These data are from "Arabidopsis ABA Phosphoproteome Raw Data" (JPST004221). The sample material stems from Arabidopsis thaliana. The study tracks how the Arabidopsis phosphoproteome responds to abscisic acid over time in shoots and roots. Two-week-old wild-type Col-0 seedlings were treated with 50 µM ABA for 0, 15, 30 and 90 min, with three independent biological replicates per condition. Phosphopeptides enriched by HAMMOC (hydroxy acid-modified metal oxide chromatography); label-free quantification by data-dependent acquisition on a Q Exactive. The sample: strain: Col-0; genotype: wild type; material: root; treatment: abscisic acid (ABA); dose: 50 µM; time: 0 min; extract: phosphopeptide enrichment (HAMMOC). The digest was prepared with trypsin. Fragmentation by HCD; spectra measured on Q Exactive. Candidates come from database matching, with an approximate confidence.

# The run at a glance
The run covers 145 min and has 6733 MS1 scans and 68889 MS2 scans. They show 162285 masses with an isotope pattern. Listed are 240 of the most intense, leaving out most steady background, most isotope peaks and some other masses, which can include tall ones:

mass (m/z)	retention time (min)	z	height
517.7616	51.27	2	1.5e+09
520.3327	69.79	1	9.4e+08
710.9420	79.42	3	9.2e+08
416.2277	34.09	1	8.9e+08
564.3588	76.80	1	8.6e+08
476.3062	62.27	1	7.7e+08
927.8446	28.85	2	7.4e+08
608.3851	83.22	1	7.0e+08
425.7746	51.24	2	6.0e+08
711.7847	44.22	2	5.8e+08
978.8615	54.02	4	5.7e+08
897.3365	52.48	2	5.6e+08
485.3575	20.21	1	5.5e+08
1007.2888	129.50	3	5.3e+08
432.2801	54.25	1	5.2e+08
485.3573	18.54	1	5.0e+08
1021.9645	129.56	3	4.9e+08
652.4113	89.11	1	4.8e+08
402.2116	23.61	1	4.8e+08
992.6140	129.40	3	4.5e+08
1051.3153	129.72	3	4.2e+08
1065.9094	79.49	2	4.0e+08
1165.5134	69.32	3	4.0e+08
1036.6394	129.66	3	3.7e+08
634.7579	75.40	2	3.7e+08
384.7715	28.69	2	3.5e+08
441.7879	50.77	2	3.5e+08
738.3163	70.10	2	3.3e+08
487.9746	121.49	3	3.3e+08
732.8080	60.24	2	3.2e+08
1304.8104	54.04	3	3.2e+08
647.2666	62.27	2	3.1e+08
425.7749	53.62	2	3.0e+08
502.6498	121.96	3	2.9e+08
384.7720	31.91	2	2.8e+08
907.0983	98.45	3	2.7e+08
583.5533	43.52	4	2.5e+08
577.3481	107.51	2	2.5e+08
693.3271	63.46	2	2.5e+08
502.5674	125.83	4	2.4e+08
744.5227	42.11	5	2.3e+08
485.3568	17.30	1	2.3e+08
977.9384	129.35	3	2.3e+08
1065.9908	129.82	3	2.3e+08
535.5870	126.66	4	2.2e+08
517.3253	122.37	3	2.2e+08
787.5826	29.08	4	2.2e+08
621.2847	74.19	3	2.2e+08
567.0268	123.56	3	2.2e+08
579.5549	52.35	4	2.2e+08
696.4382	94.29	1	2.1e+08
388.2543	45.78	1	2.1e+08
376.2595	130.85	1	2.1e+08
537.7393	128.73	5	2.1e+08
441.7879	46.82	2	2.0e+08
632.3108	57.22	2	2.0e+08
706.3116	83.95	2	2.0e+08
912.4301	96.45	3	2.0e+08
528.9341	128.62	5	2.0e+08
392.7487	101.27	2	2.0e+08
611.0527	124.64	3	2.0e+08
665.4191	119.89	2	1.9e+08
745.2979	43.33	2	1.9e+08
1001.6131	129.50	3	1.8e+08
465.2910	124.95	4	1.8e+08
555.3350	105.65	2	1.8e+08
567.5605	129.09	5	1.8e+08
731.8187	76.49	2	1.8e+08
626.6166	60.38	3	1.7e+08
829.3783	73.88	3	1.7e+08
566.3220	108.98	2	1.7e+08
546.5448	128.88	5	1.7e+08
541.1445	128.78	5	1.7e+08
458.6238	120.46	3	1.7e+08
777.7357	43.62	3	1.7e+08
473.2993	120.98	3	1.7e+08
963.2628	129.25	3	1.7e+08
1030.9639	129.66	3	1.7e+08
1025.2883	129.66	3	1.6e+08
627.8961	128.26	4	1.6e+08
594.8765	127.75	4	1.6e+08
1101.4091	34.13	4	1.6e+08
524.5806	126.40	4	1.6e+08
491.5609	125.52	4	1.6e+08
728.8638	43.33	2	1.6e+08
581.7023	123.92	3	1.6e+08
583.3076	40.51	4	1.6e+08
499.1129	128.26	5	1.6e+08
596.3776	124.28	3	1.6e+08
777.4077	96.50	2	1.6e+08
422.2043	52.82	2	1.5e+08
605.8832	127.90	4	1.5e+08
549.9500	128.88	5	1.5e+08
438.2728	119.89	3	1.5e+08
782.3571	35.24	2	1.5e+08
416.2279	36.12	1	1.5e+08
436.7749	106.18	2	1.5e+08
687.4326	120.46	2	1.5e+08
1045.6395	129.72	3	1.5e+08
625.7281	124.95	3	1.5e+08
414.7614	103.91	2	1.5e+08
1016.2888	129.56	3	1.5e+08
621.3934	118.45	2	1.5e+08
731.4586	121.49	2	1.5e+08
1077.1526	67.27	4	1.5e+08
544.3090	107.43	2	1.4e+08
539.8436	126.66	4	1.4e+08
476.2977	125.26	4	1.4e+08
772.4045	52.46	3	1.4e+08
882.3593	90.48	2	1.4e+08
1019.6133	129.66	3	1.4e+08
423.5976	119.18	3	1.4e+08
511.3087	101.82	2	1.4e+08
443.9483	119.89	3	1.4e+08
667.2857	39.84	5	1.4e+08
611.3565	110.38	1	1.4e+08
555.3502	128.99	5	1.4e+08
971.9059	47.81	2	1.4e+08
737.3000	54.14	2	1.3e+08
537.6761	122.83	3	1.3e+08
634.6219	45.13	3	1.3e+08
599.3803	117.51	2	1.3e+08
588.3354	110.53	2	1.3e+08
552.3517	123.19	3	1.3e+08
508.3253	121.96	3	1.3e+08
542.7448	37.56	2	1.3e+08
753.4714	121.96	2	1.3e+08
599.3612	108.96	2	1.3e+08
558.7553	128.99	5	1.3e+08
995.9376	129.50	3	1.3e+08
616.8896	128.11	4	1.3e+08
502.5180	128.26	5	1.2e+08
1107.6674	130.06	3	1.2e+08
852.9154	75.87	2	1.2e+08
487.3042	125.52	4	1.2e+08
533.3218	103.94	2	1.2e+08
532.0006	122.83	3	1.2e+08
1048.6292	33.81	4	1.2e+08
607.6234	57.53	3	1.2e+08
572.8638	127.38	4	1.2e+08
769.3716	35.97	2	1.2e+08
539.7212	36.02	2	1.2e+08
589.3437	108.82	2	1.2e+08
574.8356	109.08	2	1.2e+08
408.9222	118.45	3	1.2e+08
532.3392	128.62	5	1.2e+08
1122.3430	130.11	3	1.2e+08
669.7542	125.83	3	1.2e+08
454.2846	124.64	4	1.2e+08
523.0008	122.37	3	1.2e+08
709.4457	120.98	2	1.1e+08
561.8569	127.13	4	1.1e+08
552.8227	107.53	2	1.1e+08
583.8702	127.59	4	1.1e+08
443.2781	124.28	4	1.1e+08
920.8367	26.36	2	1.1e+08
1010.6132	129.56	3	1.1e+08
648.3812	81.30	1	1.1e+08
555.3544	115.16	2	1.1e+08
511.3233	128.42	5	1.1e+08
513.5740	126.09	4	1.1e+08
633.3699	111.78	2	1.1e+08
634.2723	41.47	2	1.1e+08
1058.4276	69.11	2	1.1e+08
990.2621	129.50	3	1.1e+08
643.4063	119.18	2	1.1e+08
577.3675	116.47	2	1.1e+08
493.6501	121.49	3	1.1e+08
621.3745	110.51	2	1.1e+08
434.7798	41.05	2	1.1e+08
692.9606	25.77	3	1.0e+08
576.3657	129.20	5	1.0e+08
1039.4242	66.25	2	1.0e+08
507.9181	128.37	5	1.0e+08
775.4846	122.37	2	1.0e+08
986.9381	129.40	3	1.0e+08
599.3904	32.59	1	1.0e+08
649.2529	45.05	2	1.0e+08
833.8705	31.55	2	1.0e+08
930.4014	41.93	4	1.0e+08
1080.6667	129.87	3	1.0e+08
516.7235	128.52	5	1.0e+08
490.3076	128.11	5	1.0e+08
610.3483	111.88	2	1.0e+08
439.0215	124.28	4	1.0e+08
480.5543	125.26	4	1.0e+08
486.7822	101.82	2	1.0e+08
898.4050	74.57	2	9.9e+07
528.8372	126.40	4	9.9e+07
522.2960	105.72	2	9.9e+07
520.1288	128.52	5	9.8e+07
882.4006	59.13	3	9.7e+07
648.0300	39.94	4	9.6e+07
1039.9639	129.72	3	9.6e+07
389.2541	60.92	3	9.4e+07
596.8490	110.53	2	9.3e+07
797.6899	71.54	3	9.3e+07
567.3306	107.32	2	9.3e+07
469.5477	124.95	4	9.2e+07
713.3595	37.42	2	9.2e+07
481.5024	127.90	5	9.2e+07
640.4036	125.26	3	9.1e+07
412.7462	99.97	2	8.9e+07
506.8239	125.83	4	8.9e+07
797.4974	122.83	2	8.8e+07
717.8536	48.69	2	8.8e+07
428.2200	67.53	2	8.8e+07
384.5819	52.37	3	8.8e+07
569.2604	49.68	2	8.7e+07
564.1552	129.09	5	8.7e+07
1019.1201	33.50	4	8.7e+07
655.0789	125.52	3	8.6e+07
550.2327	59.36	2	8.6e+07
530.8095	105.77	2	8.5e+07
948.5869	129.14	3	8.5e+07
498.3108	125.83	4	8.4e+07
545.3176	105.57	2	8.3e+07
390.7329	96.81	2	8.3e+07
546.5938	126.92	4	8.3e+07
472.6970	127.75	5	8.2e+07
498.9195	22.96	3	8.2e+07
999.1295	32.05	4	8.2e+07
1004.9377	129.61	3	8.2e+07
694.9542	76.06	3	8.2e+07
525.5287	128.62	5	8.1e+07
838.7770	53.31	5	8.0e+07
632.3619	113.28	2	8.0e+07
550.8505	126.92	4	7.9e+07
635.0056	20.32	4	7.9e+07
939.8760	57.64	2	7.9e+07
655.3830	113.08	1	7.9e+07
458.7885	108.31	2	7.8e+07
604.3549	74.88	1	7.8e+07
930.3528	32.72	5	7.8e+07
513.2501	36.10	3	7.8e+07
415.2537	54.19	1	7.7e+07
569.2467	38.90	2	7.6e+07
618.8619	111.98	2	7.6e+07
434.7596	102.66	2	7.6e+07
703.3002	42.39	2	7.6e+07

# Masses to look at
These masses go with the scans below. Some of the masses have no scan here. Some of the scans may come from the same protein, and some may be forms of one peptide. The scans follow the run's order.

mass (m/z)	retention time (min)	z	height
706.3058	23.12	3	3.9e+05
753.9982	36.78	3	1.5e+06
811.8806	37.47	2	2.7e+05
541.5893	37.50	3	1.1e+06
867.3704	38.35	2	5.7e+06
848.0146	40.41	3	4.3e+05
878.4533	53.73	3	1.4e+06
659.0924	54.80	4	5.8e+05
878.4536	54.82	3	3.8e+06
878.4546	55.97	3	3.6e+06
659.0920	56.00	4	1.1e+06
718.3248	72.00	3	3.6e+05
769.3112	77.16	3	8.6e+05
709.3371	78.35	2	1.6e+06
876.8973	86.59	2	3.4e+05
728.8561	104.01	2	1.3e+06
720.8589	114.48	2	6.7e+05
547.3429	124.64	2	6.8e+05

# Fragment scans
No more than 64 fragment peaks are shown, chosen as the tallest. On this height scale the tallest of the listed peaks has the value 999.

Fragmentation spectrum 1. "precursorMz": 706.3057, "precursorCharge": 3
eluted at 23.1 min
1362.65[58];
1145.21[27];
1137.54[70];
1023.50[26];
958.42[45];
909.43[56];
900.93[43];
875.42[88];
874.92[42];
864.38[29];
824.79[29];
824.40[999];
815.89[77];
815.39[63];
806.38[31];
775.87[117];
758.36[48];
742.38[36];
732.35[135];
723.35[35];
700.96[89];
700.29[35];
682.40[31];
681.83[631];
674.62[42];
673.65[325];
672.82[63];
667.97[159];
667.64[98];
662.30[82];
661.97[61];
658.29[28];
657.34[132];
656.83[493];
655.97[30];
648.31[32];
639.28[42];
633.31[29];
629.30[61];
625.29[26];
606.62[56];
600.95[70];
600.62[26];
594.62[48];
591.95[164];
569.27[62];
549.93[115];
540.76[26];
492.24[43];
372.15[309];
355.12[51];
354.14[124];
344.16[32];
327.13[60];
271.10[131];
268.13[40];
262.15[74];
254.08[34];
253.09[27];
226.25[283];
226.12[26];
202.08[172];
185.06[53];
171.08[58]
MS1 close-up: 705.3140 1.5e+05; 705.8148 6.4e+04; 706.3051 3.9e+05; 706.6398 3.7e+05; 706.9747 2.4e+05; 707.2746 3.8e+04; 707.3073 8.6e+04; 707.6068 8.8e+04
Fragment assignments: 185.06 (b2-NH3) | 202.08 (b2) | 226.12 (PQ internal) | 262.15 (y2) | 271.10 (b3-H3PO4) | 372.15 (b4-H3PO4) | 492.24 (y4) | 540.76 (y10^2) | 569.27 (y11^2) | 629.30 (y5) | 633.31 (y12^2) | 639.28 (b14-H3PO4^2) | 672.82 (y13-H2O^2) | 673.65 (prec-H3PO4^3) | 681.83 (y13^2) | 723.35 (y14-H2O^2) | 732.35 (y14^2) | 742.38 (y6) | 775.87 (y15^2) | 815.39 (y16-H2O^2) | 815.89 (y16-H2O^2 iso1) | 824.40 (y16^2) | 874.92 (y17^2) | 909.43 (y18-H3PO4^2) | 958.42 (y18^2) | 1023.50 (y9) | 1137.54 (y11) | 1362.65 (y13)
Suggested sequence: SNS(ph)TPSTPQGGGSHLHTESR
Confidence: fairly high, 95%
Runners-up: SNST(ph)PSTPQGGGSHLHTESR, very low, 5%

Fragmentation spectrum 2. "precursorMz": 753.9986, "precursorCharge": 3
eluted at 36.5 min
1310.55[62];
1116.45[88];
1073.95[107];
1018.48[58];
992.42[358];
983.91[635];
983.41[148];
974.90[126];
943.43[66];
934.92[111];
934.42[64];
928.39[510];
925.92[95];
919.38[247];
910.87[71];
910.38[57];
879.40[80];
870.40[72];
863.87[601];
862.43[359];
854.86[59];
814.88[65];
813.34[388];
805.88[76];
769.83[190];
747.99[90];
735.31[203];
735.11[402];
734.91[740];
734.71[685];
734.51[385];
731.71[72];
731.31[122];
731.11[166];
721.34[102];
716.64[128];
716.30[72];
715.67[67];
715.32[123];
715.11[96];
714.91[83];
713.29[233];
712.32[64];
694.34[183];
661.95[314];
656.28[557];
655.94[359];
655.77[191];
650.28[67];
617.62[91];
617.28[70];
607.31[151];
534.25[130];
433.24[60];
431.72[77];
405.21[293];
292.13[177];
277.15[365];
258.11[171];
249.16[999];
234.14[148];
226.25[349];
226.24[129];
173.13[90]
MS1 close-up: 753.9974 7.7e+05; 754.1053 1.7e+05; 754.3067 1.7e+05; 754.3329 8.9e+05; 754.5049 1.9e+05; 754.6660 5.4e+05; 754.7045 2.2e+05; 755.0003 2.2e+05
Fragment assignments: 234.14 (y2) | 249.16 (a2) | 258.11 (QE internal) | 277.15 (b2) | 292.13 (YQ internal) | 405.21 (b3) | 431.72 (y9^2) | 433.24 (y4) | 534.25 (b4) | 607.31 (y6) | 655.77 (y13^2) | 661.95 (y19^3) | 694.34 (y7) | 713.29 (y14^2) | 716.30 (y20^3) | 716.64 (y20^3 iso1) | 721.34 (prec-H3PO4^3) | 747.99 (prec-H2O^3) | 769.83 (y15^2) | 813.34 (y16^2) | 814.88 (y17-H3PO4^2) | 854.86 (y17-H2O^2) | 862.43 (y9) | 863.87 (y17^2) | 879.40 (y18-H3PO4^2) | 919.38 (y18-H2O^2) | 928.39 (y18^2) | 943.43 (y19-H3PO4^2) | 983.41 (y19-H2O^2) | 983.91 (y19-NH3^2) | 992.42 (y19^2) | 1018.48 (y11-H3PO4) | 1073.95 (y20^2) | 1116.45 (y11) | 1310.55 (y13)
Suggested sequence: LYQETSIDGHSS(ph)PASSSAQSK
Confidence: medium, 80%
Runners-up: LYQETSIDGHS(ph)SPASSSAQSK, very low, 15%

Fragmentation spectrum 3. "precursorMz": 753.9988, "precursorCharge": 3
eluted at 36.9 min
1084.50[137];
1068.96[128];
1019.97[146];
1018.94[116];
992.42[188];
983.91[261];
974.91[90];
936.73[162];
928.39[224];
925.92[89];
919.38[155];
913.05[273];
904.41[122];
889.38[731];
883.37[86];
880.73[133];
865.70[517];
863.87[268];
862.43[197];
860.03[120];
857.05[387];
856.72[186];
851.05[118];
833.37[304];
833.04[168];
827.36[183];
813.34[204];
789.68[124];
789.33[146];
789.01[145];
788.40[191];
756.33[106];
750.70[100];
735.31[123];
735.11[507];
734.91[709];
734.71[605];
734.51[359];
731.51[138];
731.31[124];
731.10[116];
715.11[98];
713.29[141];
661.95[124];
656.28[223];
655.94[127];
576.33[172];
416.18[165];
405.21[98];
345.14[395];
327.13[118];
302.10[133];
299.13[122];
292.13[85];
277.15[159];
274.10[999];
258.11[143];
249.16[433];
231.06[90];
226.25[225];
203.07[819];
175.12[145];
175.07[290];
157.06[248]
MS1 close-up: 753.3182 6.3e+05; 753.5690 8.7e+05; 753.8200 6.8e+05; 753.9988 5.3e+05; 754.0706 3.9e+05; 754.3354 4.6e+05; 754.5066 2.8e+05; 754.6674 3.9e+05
Fragment assignments: 249.16 (a2) | 277.15 (b2) | 405.21 (b3) | 661.95 (y19^3) | 713.29 (y14^2) | 813.34 (y16^2) | 862.43 (y9) | 863.87 (y17^2) | 919.38 (y18-H2O^2) | 928.39 (y18^2) | 983.91 (y19-NH3^2) | 992.42 (y19^2)
Suggested sequence: LYQETSIDGHSS(ph)PASSSAQSK
Confidence: medium, 65%
Runners-up: LYQETSIDGHS(ph)SPASSSAQSK, very low, 15%

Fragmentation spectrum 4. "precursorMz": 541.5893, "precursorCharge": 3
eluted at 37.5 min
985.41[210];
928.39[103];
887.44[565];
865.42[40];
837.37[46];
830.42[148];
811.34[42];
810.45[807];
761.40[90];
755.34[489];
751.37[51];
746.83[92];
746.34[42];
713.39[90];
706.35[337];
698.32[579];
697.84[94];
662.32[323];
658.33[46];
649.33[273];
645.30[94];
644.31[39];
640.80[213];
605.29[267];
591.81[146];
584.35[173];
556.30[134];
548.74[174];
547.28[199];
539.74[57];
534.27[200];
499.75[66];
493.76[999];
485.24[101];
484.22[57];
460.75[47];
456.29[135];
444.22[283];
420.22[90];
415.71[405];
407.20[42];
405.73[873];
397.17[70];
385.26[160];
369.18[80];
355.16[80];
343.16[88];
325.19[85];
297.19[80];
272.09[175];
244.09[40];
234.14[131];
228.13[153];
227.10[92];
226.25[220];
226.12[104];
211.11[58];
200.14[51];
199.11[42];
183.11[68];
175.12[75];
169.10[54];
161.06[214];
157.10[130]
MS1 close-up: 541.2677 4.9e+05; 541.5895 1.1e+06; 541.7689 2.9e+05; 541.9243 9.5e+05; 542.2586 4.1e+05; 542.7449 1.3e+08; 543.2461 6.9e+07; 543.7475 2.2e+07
Fragment assignments: 175.12 (y1) | 200.14 (a2) | 211.11 (b2-NH3) | 228.13 (b2) | 343.16 (b3) | 397.17 (b4-NH3) | 484.22 (y8^2) | 499.75 (y9-H3PO4^2) | 539.74 (y9-H2O^2) | 547.28 (y5) | 548.74 (y9^2) | 556.30 (y10-H3PO4^2) | 591.81 (y11-H3PO4^2) | 605.29 (y10^2) | 640.80 (y11^2) | 649.33 (y12-H3PO4^2) | 698.32 (y12^2) | 706.35 (y13-H3PO4^2) | 746.34 (y13-H2O^2) | 746.83 (y13-NH3^2) | 755.34 (y13^2) | 811.34 (y7)
Suggested sequence: INDALERPS(ph)PSTSR
Confidence: fairly high, 95%

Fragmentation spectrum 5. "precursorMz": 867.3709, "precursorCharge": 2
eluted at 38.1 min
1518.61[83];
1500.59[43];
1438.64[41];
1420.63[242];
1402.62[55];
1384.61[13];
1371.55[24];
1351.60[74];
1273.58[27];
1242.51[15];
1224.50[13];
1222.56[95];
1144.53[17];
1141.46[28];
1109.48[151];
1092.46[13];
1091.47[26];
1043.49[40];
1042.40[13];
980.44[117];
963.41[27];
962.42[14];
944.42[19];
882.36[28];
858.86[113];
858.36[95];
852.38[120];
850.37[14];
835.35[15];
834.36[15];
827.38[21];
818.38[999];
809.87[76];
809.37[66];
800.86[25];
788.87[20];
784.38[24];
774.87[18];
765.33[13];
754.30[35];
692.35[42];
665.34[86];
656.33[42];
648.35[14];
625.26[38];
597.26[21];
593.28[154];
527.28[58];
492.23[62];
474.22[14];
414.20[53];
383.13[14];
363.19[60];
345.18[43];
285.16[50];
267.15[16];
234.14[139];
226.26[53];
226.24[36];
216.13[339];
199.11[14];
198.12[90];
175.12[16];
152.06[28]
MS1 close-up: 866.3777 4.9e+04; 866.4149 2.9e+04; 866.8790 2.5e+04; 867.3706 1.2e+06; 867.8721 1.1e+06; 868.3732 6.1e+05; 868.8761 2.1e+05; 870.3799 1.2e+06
Fragment assignments: 198.12 (b2-H2O) | 199.11 (b2-NH3) | 216.13 (b2) | 234.14 (y2) | 285.16 (b3-H3PO4) | 345.18 (y3-H2O) | 363.19 (y3) | 383.13 (b3) | 414.20 (b4-H3PO4) | 474.22 (y4-H2O) | 492.23 (y4) | 527.28 (b5-H3PO4) | 593.28 (y5) | 597.26 (a5) | 625.26 (b5) | 656.33 (b6-H3PO4) | 692.35 (y6) | 754.30 (b6) | 774.87 (y13-H3PO4^2) | 784.38 (b7-H3PO4) | 818.38 (prec-H3PO4^2) | 834.36 (y7-H2O) | 835.35 (y7-NH3) | 852.38 (y7) | 858.36 (prec-H2O^2) | 858.86 (prec-NH3^2) | 882.36 (b7) | 944.42 (b8-H3PO4) | 962.42 (y8-H2O) | 963.41 (y8-NH3) | 980.44 (y8) | 1042.40 (b8) | 1043.49 (b9-H3PO4) | 1091.47 (y9-H2O) | 1109.48 (y9) | 1141.46 (b9) | 1144.53 (b10-H3PO4) | 1222.56 (y10) | 1224.50 (b10-H2O) | 1242.51 (b10) | 1273.58 (b11-H3PO4) | 1351.60 (y11) | 1371.55 (b11) | 1402.62 (b12-H3PO4) | 1420.63 (y12-H3PO4) | 1500.59 (b12) | 1518.61 (y12)
Suggested sequence: SKS(ph)ELEQC(cam)VTEESK
Confidence: high, 99%

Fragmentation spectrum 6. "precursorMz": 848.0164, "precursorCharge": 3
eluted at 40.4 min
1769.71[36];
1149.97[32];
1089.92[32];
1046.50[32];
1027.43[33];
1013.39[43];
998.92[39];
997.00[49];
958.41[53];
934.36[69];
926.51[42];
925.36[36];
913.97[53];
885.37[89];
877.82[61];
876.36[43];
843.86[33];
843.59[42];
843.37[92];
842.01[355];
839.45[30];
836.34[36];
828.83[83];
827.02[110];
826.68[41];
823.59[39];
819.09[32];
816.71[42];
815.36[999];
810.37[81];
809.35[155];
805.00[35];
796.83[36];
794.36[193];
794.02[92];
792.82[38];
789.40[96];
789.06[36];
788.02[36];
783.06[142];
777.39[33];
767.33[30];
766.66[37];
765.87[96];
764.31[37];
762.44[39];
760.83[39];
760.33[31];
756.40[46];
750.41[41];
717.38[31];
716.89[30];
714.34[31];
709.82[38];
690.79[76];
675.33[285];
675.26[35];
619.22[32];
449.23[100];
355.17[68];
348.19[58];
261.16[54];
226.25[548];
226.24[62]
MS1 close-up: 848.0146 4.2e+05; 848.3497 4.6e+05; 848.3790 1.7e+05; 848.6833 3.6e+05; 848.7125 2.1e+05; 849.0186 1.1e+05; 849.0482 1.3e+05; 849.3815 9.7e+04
Fragment assignments: 261.16 (y2) | 348.19 (y3) | 449.23 (y4) | 675.26 (b11^2) | 675.33 (y6) | 690.79 (b12-H3PO4^2) | 714.34 (b6) | 764.31 (b13-H3PO4^2) | 766.66 (y19^3) | 792.82 (y13^2) | 805.00 (y20^3) | 815.36 (prec-H3PO4^3) | 826.68 (prec-CH4SO^3) | 827.02 (prec-CH4SO^3 iso1) | 828.83 (b14-H3PO4^2) | 842.01 (prec-H2O^3) | 843.37 (b7) | 877.82 (b14^2) | 885.37 (b15-H3PO4^2) | 925.36 (b15-H2O^2) | 934.36 (b15^2) | 958.41 (b8) | 1027.43 (b9-H3PO4) | 1769.71 (b15-H3PO4)
Suggested sequence: EDREALEDS(ph)SHEM(ox)EIPETSNK
Confidence: low, 60%
Runners-up: EDREALEDSS(ph)HEM(ox)EIPETSNK, very low, 35%

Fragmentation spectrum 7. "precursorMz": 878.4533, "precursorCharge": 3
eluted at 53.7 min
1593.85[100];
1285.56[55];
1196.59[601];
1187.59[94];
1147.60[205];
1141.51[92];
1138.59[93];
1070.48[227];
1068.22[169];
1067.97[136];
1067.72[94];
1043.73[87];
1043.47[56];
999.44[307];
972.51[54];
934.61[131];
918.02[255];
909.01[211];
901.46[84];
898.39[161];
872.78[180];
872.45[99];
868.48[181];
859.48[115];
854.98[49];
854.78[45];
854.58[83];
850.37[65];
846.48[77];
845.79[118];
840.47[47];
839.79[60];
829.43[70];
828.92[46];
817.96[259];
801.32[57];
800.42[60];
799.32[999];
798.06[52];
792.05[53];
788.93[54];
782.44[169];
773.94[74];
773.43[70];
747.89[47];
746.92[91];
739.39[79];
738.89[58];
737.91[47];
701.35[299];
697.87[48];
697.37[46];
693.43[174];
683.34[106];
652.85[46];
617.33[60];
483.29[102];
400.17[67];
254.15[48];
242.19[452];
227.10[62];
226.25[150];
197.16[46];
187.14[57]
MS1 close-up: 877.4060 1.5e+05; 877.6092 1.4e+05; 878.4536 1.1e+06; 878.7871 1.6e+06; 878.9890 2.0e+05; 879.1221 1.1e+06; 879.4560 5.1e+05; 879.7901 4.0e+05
Fragment assignments: 227.10 (PE internal) | 242.19 (b2) | 254.15 (PVG internal) | 400.17 (y7^2) | 483.29 (PVGTK internal) | 701.35 (y7-H3PO4) | 737.91 (b15-H2O^2) | 746.92 (b15^2) | 773.43 (b16-H2O^2) | 773.94 (b16-H2O^2 iso1) | 782.44 (b16^2) | 798.06 (y24^3) | 799.32 (y7) | 800.42 (y8-H3PO4) | 817.96 (b17^2) | 845.79 (prec-H3PO4^3) | 850.37 (y17^2) | 859.48 (b18-H2O^2) | 868.48 (b18^2) | 872.45 (prec-H2O^3) | 872.78 (prec-NH3^3) | 898.39 (y8) | 901.46 (y9-H3PO4) | 909.01 (b19-H2O^2) | 918.02 (b19^2) | 934.61 (b9) | 972.51 (y10-H3PO4) | 999.44 (y9) | 1070.48 (y10) | 1141.51 (y11) | 1147.60 (y24-H3PO4^2) | 1187.59 (y13-H3PO4) | 1196.59 (y24^2) | 1285.56 (y13)
Suggested sequence: LKPVGTKPIPETSGSAATVPESS(ph)TAK
Confidence: low, 40%
Runners-up: LKPVGTKPIPETSGSAATVPES(ph)STAK, very low, 35%; LKPVGTKPIPETSGSAATVPESST(ph)AK, very low, 15%

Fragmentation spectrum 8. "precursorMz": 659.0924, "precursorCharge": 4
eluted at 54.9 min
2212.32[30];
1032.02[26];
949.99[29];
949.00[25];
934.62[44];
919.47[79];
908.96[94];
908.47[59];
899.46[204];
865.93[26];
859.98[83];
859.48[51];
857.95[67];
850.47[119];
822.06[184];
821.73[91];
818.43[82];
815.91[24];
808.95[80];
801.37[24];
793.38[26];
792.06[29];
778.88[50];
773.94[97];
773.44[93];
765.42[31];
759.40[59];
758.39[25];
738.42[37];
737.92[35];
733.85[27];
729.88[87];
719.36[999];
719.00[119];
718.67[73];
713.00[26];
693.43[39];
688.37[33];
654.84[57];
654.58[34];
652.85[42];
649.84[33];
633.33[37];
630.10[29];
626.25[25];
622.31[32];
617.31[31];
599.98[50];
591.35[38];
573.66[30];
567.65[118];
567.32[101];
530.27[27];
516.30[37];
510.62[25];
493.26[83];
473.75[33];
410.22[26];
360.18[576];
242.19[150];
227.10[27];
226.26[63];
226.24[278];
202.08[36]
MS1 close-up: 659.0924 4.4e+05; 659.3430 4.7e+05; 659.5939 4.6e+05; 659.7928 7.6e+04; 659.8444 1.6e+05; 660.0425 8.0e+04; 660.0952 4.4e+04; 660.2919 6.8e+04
Fragment assignments: 227.10 (PE internal) | 242.19 (b2) | 360.18 (y7^2) | 493.26 (y5) | 622.31 (y6) | 654.58 (prec-H2O^4) | 654.84 (prec-NH3^4) | 719.36 (y7) | 737.92 (b15-H3PO4^2) | 738.42 (b15-H3PO4^2 iso1) | 773.44 (b16-H3PO4^2) | 773.94 (b16-H3PO4^2 iso1) | 801.37 (y17-H3PO4^2) | 808.95 (b17-H3PO4^2) | 818.43 (y8) | 857.95 (b17^2) | 859.48 (b18-H3PO4^2) | 859.98 (b18-H3PO4^2 iso1) | 899.46 (b18-H2O^2) | 908.47 (b18^2) | 908.96 (b18^2 iso1) | 919.47 (y9) | 934.62 (b9) | 949.00 (b19-H2O^2)
Suggested sequence: LKPVGTKPIPETS(ph)GSAATVPESSTAK
Confidence: low, 40%
Runners-up: LKPVGTKPIPETSGS(ph)AATVPESSTAK, very low, 30%; LKPVGTKPIPET(ph)SGSAATVPESSTAK, very low, 20%

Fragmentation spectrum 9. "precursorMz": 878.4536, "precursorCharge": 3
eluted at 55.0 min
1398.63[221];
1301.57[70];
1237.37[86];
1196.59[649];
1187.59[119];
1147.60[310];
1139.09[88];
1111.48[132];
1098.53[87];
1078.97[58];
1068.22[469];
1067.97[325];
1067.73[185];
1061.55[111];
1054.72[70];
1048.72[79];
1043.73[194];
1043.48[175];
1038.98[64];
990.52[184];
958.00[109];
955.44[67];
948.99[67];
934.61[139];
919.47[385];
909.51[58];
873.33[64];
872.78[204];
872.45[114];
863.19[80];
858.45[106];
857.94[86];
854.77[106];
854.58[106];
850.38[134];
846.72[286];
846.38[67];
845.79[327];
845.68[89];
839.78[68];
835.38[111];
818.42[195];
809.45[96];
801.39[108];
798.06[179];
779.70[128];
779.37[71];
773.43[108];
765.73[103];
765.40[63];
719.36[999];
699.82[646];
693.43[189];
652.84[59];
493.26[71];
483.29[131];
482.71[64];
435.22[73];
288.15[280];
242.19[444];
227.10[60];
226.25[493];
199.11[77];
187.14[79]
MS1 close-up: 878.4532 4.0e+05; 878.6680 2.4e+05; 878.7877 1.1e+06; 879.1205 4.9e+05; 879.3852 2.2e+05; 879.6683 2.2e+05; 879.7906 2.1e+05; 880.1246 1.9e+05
Fragment assignments: 199.11 (PE-CO internal) | 227.10 (PE internal) | 242.19 (b2) | 483.29 (PVGTK internal) | 493.26 (y5) | 719.36 (y7) | 773.43 (b16-H3PO4^2) | 798.06 (y24^3) | 818.42 (y8) | 845.79 (prec-H3PO4^3) | 850.38 (y17^2) | 857.94 (b17^2) | 858.45 (b17^2 iso1) | 872.45 (prec-H2O^3) | 872.78 (prec-NH3^3) | 919.47 (y9) | 934.61 (b9) | 948.99 (b19-H2O^2) | 955.44 (y19^2) | 958.00 (b19^2) | 990.52 (y10) | 1061.55 (y11) | 1098.53 (y22^2) | 1147.60 (y24-H3PO4^2) | 1187.59 (y13-H3PO4) | 1196.59 (y24^2)
Suggested sequence: LKPVGTKPIPETSGS(ph)AATVPESSTAK
Confidence: low, 45%
Runners-up: LKPVGTKPIPETS(ph)GSAATVPESSTAK, very low, 35%; LKPVGTKPIPET(ph)SGSAATVPESSTAK, very low, 10%

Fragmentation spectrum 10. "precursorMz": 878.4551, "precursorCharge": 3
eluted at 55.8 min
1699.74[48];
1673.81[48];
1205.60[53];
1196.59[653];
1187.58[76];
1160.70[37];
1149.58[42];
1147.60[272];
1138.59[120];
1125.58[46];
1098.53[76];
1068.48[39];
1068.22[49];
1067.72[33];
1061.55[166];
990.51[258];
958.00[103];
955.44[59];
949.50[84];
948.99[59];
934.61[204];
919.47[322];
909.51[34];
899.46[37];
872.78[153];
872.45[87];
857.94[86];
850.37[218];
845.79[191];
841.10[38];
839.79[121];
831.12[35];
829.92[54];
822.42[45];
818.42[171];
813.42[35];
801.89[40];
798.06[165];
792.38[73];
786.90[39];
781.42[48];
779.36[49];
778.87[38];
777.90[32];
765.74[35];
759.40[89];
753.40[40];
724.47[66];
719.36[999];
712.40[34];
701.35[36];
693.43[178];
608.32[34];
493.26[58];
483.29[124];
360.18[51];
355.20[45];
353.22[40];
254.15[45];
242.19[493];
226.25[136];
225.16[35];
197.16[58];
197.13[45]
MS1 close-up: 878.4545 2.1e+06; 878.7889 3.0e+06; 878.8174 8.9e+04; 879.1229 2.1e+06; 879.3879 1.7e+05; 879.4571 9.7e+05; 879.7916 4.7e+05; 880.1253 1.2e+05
Fragment assignments: 197.13 (PV internal) | 225.16 (b2-NH3) | 242.19 (b2) | 254.15 (PVG internal) | 355.20 (PVGT internal) | 360.18 (y7^2) | 483.29 (PVGTK internal) | 493.26 (y5) | 701.35 (y7-H2O) | 719.36 (y7) | 724.47 (b7) | 777.90 (b15-H2O^2) | 786.90 (b15^2) | 798.06 (y24^3) | 813.42 (b16-H2O^2) | 818.42 (y8) | 822.42 (b16^2) | 845.79 (prec-H3PO4^3) | 850.37 (y17^2) | 857.94 (b17^2) | 872.45 (prec-H2O^3) | 872.78 (prec-NH3^3) | 899.46 (b18-H2O^2) | 919.47 (y9) | 934.61 (b9) | 948.99 (b19-H2O^2) | 949.50 (b19-NH3^2) | 955.44 (y19^2) | 958.00 (b19^2) | 990.51 (y10) | 1061.55 (y11) | 1098.53 (y22^2) | 1147.60 (y24-H3PO4^2) | 1160.70 (b11) | 1187.58 (y13-H2O) | 1196.59 (y24^2) | 1205.60 (y13) | 1699.74 (y17)
Suggested sequence: LKPVGTKPIPETS(ph)GSAATVPESSTAK
Confidence: medium, 65%
Runners-up: LKPVGTKPIPET(ph)SGSAATVPESSTAK, very low, 15%

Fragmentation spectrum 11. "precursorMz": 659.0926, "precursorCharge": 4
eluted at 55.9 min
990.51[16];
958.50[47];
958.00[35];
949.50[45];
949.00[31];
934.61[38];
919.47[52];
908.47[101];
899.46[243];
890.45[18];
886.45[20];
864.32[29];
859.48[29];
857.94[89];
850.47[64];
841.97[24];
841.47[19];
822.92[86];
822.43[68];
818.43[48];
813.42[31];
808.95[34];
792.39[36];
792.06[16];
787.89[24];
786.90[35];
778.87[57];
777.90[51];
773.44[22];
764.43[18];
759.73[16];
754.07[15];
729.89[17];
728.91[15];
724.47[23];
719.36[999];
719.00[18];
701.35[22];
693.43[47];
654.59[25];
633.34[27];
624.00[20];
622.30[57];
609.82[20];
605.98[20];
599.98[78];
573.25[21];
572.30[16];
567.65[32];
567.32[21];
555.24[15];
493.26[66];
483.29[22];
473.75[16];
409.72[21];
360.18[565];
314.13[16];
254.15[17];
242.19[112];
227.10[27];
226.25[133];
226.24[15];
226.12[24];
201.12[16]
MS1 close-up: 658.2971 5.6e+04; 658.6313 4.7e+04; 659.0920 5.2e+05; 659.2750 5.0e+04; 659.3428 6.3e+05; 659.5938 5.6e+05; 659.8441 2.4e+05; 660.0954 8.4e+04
Fragment assignments: 201.12 (y2-NH3) | 227.10 (PE internal) | 242.19 (b2) | 254.15 (PVG internal) | 314.13 (PES internal) | 360.18 (y7^2) | 409.72 (y8^2) | 483.29 (PVGTK internal) | 493.26 (y5) | 572.30 (b17^3) | 573.25 (PESSTA internal) | 605.98 (b18^3) | 622.30 (y6) | 654.59 (prec-H2O^4) | 701.35 (y7-H2O) | 719.36 (y7) | 724.47 (b7) | 773.44 (b16-H3PO4^2) | 777.90 (b15-H2O^2) | 786.90 (b15^2) | 808.95 (b17-H3PO4^2) | 813.42 (b16-H2O^2) | 818.43 (y8) | 822.43 (b16^2) | 822.92 (b16^2 iso1) | 857.94 (b17^2) | 859.48 (b18-H3PO4^2) | 899.46 (b18-H2O^2) | 908.47 (b18^2) | 919.47 (y9) | 934.61 (b9) | 949.00 (b19-H2O^2) | 949.50 (b19-H2O^2 iso1) | 958.00 (b19^2) | 958.50 (b19^2 iso1) | 990.51 (y10)
Suggested sequence: LKPVGTKPIPETS(ph)GSAATVPESSTAK
Confidence: low, 50%
Runners-up: LKPVGTKPIPET(ph)SGSAATVPESSTAK, very low, 20%; LKPVGTKPIPETSGS(ph)AATVPESSTAK, very low, 15%

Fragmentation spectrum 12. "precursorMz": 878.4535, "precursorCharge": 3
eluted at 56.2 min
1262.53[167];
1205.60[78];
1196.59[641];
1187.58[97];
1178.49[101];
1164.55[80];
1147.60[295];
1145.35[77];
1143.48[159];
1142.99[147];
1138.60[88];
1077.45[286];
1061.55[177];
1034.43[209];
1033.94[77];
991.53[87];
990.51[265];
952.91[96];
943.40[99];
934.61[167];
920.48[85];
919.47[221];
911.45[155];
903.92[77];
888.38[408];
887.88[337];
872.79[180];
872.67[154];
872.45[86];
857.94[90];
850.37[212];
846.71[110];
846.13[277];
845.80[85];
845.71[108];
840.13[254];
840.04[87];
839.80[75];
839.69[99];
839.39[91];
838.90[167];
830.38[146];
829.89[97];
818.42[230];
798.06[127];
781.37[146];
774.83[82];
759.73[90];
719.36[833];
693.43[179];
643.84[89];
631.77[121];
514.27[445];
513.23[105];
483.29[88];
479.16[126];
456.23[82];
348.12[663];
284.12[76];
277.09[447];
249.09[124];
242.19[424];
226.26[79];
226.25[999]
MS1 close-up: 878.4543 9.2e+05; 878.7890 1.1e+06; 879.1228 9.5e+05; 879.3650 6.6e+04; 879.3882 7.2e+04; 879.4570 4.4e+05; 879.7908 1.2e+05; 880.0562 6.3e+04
Fragment assignments: 242.19 (b2) | 483.29 (PVGTK internal) | 719.36 (y7) | 798.06 (y24^3) | 818.42 (y8) | 845.80 (prec-H3PO4^3) | 850.37 (y17^2) | 857.94 (b17^2) | 872.45 (prec-H2O^3) | 872.79 (prec-H2O^3 iso1) | 919.47 (y9) | 934.61 (b9) | 990.51 (y10) | 1061.55 (y11) | 1147.60 (y24-H3PO4^2) | 1187.58 (y13-H2O) | 1196.59 (y24^2) | 1205.60 (y13)
Suggested sequence: LKPVGTKPIPETS(ph)GSAATVPESSTAK
Confidence: low, 60%
Runners-up: LKPVGTKPIPET(ph)SGSAATVPESSTAK, very low, 20%; LKPVGTKPIPETSGS(ph)AATVPESSTAK, very low, 10%

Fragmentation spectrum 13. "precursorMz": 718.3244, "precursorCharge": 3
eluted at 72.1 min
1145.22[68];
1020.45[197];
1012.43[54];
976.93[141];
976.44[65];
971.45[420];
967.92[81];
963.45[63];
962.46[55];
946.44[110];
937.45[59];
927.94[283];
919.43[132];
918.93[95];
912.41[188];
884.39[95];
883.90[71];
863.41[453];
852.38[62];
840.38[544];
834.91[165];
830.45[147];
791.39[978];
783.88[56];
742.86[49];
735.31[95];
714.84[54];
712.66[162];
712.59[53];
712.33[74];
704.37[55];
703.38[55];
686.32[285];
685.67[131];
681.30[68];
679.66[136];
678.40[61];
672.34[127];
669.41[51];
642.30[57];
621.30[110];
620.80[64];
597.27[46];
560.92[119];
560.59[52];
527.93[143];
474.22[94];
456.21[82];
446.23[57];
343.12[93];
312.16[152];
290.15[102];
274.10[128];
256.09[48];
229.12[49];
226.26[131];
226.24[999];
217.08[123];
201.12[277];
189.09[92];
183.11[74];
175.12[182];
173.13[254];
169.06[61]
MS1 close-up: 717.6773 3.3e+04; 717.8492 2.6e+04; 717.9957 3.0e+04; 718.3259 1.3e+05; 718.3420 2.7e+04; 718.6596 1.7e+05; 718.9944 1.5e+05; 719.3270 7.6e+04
Fragment assignments: 173.13 (a2) | 175.12 (y1) | 183.11 (b2-H2O) | 189.09 (SE-CO internal) | 201.12 (b2) | 217.08 (SE internal) | 256.09 (SEG-H2O internal) | 274.10 (SEG internal) | 290.15 (y2) | 312.16 (b3-H2O) | 446.23 (a5) | 456.21 (b5-H2O) | 474.22 (b5) | 620.80 (y10-H3PO4^2) | 672.34 (y5) | 685.67 (prec-H3PO4^3) | 686.32 (y11-H3PO4^2) | 712.33 (prec-H2O^3) | 712.66 (prec-H2O^3 iso1) | 735.31 (y11^2) | 742.86 (y12-H3PO4^2) | 791.39 (y13-H3PO4^2) | 834.91 (y14-H3PO4^2) | 840.38 (y13^2) | 863.41 (y15-H3PO4^2) | 883.90 (y14^2) | 912.41 (y15^2) | 927.94 (y16-H3PO4^2) | 967.92 (y16-H2O^2) | 971.45 (y17-H3PO4^2) | 976.93 (y16^2) | 1020.45 (y17^2)
Suggested sequence: LSEGSPLMEQLS(ph)EPREDR
Confidence: high, 99%

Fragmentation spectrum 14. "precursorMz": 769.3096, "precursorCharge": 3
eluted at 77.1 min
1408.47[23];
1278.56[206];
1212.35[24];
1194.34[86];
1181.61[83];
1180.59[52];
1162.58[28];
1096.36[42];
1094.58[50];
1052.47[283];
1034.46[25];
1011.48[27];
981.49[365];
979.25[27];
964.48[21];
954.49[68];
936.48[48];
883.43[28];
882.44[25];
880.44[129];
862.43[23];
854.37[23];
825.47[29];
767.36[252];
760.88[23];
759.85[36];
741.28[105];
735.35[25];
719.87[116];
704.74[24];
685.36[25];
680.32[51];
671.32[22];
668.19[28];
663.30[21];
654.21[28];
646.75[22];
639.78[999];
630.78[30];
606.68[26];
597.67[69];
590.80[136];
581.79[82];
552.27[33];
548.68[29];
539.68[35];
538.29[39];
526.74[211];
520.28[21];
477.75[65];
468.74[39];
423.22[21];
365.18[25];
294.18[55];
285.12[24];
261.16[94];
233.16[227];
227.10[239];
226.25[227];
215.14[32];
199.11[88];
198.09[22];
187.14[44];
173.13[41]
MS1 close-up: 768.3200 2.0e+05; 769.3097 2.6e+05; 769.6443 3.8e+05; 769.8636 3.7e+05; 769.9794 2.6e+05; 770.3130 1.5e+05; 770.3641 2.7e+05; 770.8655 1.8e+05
Fragment assignments: 285.12 (b3-H3PO4) | 294.18 (y2) | 423.22 (y3) | 552.27 (y4) | 663.30 (y5-NH3) | 668.19 (b6-H3PO4) | 680.32 (y5) | 767.36 (y6) | 862.43 (y7-H2O) | 880.44 (y7) | 979.25 (b9-H2O) | 981.49 (y8) | 1094.58 (y9) | 1181.61 (y10) | 1194.34 (b11-H2O) | 1212.35 (b11) | 1408.47 (b13-H2O)
Suggested sequence: NS(ph)TSS(ph)ESGSQSITLSQEEFK
Confidence: very low, 20%
Runners-up: NS(ph)TS(ph)SESGSQSITLSQEEFK, very low, 20%; NSTS(ph)S(ph)ESGSQSITLSQEEFK, very low, 10%; NS(ph)TSSES(ph)GSQSITLSQEEFK, very low, 10%

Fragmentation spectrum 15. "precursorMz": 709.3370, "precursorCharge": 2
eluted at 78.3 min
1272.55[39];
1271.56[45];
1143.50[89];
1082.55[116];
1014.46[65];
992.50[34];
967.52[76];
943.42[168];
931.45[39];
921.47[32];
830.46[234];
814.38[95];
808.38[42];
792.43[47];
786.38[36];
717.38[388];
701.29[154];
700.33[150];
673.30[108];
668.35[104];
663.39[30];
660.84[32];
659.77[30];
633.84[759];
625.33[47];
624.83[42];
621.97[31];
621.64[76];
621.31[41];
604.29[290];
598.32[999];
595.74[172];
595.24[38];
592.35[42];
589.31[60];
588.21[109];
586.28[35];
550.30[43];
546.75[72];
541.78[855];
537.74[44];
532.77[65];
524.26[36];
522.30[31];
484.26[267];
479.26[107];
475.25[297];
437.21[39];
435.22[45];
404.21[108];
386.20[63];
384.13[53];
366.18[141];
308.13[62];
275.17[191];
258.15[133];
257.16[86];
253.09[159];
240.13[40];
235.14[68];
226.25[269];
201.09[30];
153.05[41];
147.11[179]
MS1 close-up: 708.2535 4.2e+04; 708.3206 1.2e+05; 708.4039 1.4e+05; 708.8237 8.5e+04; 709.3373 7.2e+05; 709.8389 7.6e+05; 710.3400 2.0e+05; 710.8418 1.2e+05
Fragment assignments: 147.11 (y1) | 201.09 (EA internal) | 253.09 (DH internal) | 257.16 (y2-H2O) | 258.15 (y2-NH3) | 275.17 (y2) | 308.13 (a3) | 366.18 (IDH internal) | 386.20 (y3-H2O) | 404.21 (y3) | 437.21 (AIDH internal) | 475.25 (y4) | 479.26 (IDHI internal) | 484.26 (y8^2) | 532.77 (y9-H2O^2) | 541.78 (y9^2) | 586.28 (y5-H2O) | 588.21 (b5) | 589.31 (y10-H2O^2) | 598.32 (y10^2) | 604.29 (y5) | 624.83 (y11-H2O^2) | 625.33 (y11-NH3^2) | 633.84 (y11^2) | 673.30 (a6) | 700.33 (prec-H2O^2) | 701.29 (b6) | 717.38 (y6) | 786.38 (a7) | 814.38 (b7) | 830.46 (y7) | 943.42 (b8) | 967.52 (y8) | 1014.46 (b9) | 1082.55 (y9) | 1143.50 (b10) | 1271.56 (b11)
Suggested sequence: C(triox)AIDHILEAEQK
Confidence: fairly high, 90%

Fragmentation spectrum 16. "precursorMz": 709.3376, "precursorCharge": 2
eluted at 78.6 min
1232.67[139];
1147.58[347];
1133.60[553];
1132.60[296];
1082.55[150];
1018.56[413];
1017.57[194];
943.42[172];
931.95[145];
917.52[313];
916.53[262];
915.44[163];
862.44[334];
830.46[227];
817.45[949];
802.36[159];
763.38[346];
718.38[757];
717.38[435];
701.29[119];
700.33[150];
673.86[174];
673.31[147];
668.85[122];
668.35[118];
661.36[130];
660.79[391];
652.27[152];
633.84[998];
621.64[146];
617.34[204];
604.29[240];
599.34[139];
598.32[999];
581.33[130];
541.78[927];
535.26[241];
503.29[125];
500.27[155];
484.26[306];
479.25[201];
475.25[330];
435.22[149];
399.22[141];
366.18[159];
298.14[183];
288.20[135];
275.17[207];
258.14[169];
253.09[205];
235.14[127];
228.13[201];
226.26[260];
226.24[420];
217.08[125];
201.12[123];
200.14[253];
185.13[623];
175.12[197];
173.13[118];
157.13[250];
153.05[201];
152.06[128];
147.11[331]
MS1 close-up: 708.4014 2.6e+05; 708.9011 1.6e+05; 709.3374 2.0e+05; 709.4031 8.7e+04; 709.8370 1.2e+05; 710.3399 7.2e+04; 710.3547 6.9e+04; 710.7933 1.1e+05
The same precursor as scan 15 and at about the same time. Shared peaks include scan 15's y5, y6, y7, y8^2, y9, y9^2, y10^2 and y11^2.
Fragment assignments: 147.11 (y1) | 258.14 (y2-NH3) | 275.17 (y2) | 366.18 (IDH internal) | 475.25 (y4) | 484.26 (y8^2) | 541.78 (y9^2) | 598.32 (y10^2) | 604.29 (y5) | 633.84 (y11^2) | 700.33 (prec-H2O^2) | 701.29 (b6) | 717.38 (y6) | 830.46 (y7) | 943.42 (b8) | 1082.55 (y9)
Suggested sequence: C(triox)AIDHILEAEQK
Confidence: fairly high, 90%

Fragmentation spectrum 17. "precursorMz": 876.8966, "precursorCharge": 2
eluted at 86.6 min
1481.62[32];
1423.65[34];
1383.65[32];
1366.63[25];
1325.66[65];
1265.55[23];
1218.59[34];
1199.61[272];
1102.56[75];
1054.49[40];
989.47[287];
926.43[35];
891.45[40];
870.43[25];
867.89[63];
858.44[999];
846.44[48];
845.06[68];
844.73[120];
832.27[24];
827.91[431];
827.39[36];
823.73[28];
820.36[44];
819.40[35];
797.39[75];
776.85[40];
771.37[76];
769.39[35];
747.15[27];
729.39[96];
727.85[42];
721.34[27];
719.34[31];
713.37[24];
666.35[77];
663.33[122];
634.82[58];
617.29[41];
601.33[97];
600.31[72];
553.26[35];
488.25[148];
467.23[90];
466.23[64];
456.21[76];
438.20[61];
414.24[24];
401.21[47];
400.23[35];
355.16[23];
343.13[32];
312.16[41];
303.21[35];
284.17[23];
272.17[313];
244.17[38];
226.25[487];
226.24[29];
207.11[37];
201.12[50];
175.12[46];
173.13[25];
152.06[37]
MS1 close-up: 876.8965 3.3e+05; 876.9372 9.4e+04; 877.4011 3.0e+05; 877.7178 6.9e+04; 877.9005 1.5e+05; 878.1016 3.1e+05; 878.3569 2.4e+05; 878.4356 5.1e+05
Relative to scan 13, the neutral mass is about 400.17 Da lighter. Shared peaks include that scan's b2 and y1. Moved by the same mass, divided by the ion's charge: that scan's y5 to 272.17 (y2 here), y16^2 to 776.85 (y13^2 here), y17^2 to 820.36 (y14^2 here).
Fragment assignments: 173.13 (a2) | 175.12 (y1) | 201.12 (b2) | 272.17 (y2) | 312.16 (b3-H2O) | 401.21 (y3) | 456.21 (b5-H3PO4) | 488.25 (y4) | 553.26 (b6-H3PO4) | 600.31 (y10^2) | 601.33 (y5) | 634.82 (y11-H3PO4^2) | 663.33 (y12-H3PO4^2) | 666.35 (b7-H3PO4) | 727.85 (y13-H3PO4^2) | 729.39 (y6) | 771.37 (y14-H3PO4^2) | 776.85 (y13^2) | 797.39 (b8-H3PO4) | 820.36 (y14^2) | 827.91 (prec-H3PO4^2) | 858.44 (y7) | 867.89 (prec-H2O^2) | 926.43 (b9-H3PO4) | 989.47 (y8) | 1054.49 (b10-H3PO4) | 1102.56 (y9) | 1199.61 (y10) | 1265.55 (b11) | 1325.66 (y12-H3PO4) | 1383.65 (b13-H3PO4) | 1481.62 (b13)
Suggested sequence: LSEGS(ph)PLMEQLSEPR
Confidence: high, 99%

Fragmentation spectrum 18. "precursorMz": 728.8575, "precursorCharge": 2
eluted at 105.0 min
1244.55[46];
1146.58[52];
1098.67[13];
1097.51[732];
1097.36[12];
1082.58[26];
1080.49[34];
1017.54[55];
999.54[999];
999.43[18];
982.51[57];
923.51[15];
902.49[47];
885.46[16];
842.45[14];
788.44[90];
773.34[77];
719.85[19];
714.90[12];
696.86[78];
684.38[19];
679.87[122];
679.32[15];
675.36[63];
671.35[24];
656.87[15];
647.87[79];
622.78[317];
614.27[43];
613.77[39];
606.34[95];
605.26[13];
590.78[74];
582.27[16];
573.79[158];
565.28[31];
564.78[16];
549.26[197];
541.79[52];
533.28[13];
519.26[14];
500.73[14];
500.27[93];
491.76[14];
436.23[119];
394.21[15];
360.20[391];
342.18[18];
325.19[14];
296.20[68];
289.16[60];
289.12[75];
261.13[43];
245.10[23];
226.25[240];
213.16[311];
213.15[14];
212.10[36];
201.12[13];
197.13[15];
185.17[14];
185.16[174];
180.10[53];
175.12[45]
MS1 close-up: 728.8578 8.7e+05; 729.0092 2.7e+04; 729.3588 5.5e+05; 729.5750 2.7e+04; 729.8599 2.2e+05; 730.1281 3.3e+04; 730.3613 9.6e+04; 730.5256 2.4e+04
Fragment assignments: 175.12 (y1) | 185.16 (a2) | 212.10 (PN internal) | 213.16 (b2) | 245.10 (M(ox)P internal) | 261.13 (LM(ox) internal) | 289.16 (y2) | 296.20 (b3-CH4SO) | 325.19 (PNL internal) | 342.18 (b3-H2O) | 360.20 (b3) | 436.23 (y3) | 500.27 (y9-H3PO4^2) | 500.73 (y8^2) | 549.26 (y9^2) | 573.79 (y10-H3PO4^2) | 590.78 (y10-CH4SO^2) | 606.34 (y5) | 613.77 (y10-H2O^2) | 614.27 (y10-NH3^2) | 622.78 (y10^2) | 675.36 (y6-H3PO4) | 679.32 (y11^2) | 679.87 (prec-H3PO4^2) | 684.38 (b6) | 696.86 (prec-CH4SO^2) | 719.85 (prec-H2O^2) | 773.34 (y6) | 788.44 (y7-H3PO4) | 902.49 (y8-H3PO4) | 923.51 (b9-H3PO4) | 999.54 (y9-H3PO4) | 1080.49 (y9-NH3) | 1097.51 (y9) | 1146.58 (y10-H3PO4) | 1244.55 (y10)
Suggested sequence: VLM(ox)PNLS(ph)GIFNR
Confidence: high, 99%

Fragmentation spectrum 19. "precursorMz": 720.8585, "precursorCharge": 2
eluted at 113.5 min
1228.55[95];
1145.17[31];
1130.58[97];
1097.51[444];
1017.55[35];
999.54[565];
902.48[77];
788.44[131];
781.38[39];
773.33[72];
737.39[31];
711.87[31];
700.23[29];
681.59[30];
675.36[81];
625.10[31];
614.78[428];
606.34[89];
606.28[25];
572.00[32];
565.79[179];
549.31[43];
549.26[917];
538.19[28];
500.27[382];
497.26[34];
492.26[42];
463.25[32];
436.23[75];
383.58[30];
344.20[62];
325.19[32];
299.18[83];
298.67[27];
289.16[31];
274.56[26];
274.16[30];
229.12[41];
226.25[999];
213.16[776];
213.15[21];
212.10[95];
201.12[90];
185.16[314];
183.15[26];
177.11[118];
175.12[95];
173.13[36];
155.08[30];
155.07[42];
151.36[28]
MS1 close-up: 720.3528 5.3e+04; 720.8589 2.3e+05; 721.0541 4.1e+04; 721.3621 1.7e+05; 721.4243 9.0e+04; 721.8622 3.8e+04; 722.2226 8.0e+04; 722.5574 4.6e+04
Against scan 18, the neutral mass is about 16.00 Da lighter. Recurring here: scan 18's b2, y1, y2, y3, y5, y6, y9 and y9^2. Moved by the same mass, divided by the ion's charge: that scan's b3 to 344.20, y10 to 1228.55, y10^2 to 614.78.
Fragment assignments: 175.12 (y1) | 185.16 (a2) | 212.10 (PN internal) | 213.16 (b2) | 289.16 (y2) | 325.19 (PNL internal) | 344.20 (b3) | 436.23 (y3) | 500.27 (y9-H3PO4^2) | 549.26 (y9^2) | 549.31 (y4) | 565.79 (y10-H3PO4^2) | 606.34 (y5) | 614.78 (y10^2) | 675.36 (y6-H3PO4) | 773.33 (y6) | 788.44 (y7-H3PO4) | 902.48 (y8-H3PO4) | 999.54 (y9-H3PO4) | 1097.51 (y9) | 1130.58 (y10-H3PO4) | 1228.55 (y10)
Suggested sequence: VLMPNLS(ph)GIFNR
Confidence: high, 99%

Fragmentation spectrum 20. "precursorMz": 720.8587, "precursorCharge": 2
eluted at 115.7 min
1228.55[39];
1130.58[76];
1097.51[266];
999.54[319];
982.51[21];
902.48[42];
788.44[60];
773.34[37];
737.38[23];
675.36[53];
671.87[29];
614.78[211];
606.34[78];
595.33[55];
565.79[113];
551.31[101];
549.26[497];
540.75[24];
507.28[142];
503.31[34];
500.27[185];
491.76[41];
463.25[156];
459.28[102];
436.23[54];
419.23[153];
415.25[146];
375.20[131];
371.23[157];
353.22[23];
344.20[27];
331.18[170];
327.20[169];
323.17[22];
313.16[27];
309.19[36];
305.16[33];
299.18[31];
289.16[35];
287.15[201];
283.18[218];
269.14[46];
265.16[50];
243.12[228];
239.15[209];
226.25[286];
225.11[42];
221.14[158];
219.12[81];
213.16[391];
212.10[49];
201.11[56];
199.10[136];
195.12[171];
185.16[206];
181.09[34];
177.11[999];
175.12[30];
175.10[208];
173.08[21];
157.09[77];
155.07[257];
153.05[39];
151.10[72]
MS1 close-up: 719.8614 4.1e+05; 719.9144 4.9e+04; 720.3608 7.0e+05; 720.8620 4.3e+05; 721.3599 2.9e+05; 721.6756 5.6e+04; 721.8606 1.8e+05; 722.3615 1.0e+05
The same precursor as scan 19, but 2 min later. Shared peaks include that scan's y2, y3, y5, y6, y9, y9^2, y10 and y10^2.
Fragment assignments: 175.12 (y1) | 185.16 (a2) | 213.16 (b2) | 289.16 (y2) | 344.20 (b3) | 375.20 (IFN internal) | 436.23 (y3) | 500.27 (y9-H3PO4^2) | 540.75 (y9-NH3^2) | 549.26 (y9^2) | 565.79 (y10-H3PO4^2) | 606.34 (y5) | 614.78 (y10^2) | 671.87 (prec-H3PO4^2) | 675.36 (y6-H3PO4) | 773.34 (y6) | 788.44 (y7-H3PO4) | 902.48 (y8-H3PO4) | 999.54 (y9-H3PO4) | 1097.51 (y9) | 1130.58 (y10-H3PO4) | 1228.55 (y10)
Suggested sequence: VLMPNLS(ph)GIFNR
Confidence: high, 99%

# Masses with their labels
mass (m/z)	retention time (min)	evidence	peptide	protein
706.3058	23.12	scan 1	SNS(ph)TPSTPQGGGSHLHTESR (site uncertain)	KIN7K
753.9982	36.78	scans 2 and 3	LYQETSIDGHSS(ph)PASSSAQSK (site uncertain)	KIN7K
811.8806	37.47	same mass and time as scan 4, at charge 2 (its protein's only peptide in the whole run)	INDALERPS(ph)PSTSR	CKB1 (rests on one peptide)
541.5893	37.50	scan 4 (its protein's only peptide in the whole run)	INDALERPS(ph)PSTSR	CKB1 (rests on one peptide)
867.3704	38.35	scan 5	SKS(ph)ELEQC(cam)VTEESK	At5g55860
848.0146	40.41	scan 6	EDREALEDS(ph)SHEM(ox)EIPETSNK (site uncertain)	KIN7K
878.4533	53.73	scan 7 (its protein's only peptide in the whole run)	LKPVGTKPIPETSGSAATVPESS(ph)TAK (site uncertain)	GEBPL (rests on one peptide)
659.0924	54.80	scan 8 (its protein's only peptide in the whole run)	LKPVGTKPIPETS(ph)GSAATVPESSTAK (site uncertain)	GEBPL (rests on one peptide)
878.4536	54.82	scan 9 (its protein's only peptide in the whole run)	LKPVGTKPIPETSGS(ph)AATVPESSTAK (site uncertain)	GEBPL (rests on one peptide)
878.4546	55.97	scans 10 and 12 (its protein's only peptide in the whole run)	LKPVGTKPIPETS(ph)GSAATVPESSTAK (site uncertain)	GEBPL (rests on one peptide)
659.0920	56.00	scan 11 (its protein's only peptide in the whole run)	LKPVGTKPIPETS(ph)GSAATVPESSTAK (site uncertain)	GEBPL (rests on one peptide)
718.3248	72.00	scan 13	LSEGSPLMEQLS(ph)EPREDR	KIN7K
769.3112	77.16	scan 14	NS(ph)TSS(ph)ESGSQSITLSQEEFK (only a guess)	At5g55860, if the peptide is right
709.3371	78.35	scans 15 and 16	C(triox)AIDHILEAEQK	CYP73A5
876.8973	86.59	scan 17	LSEGS(ph)PLMEQLSEPR	KIN7K
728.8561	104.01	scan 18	VLM(ox)PNLS(ph)GIFNR	At5g55860
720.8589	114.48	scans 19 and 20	VLMPNLS(ph)GIFNR	At5g55860
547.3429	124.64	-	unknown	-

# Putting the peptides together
- Scans 1, 2, 3, 6, 13 and 17: 5 peptides of Kinesin-like protein KIN-7K, chloroplastic (KIN7K, F4J8L3). These scans cover residues 30-50 and 575-630 of its 965 residues.
- Scans 5, 18, 19 and 20: 2 peptides of WEB family protein At5g55860 (At5g55860, Q9LVQ4). These scans cover residues 367-380 and 619-630 of its 649 residues. Scan 14 may belong here too.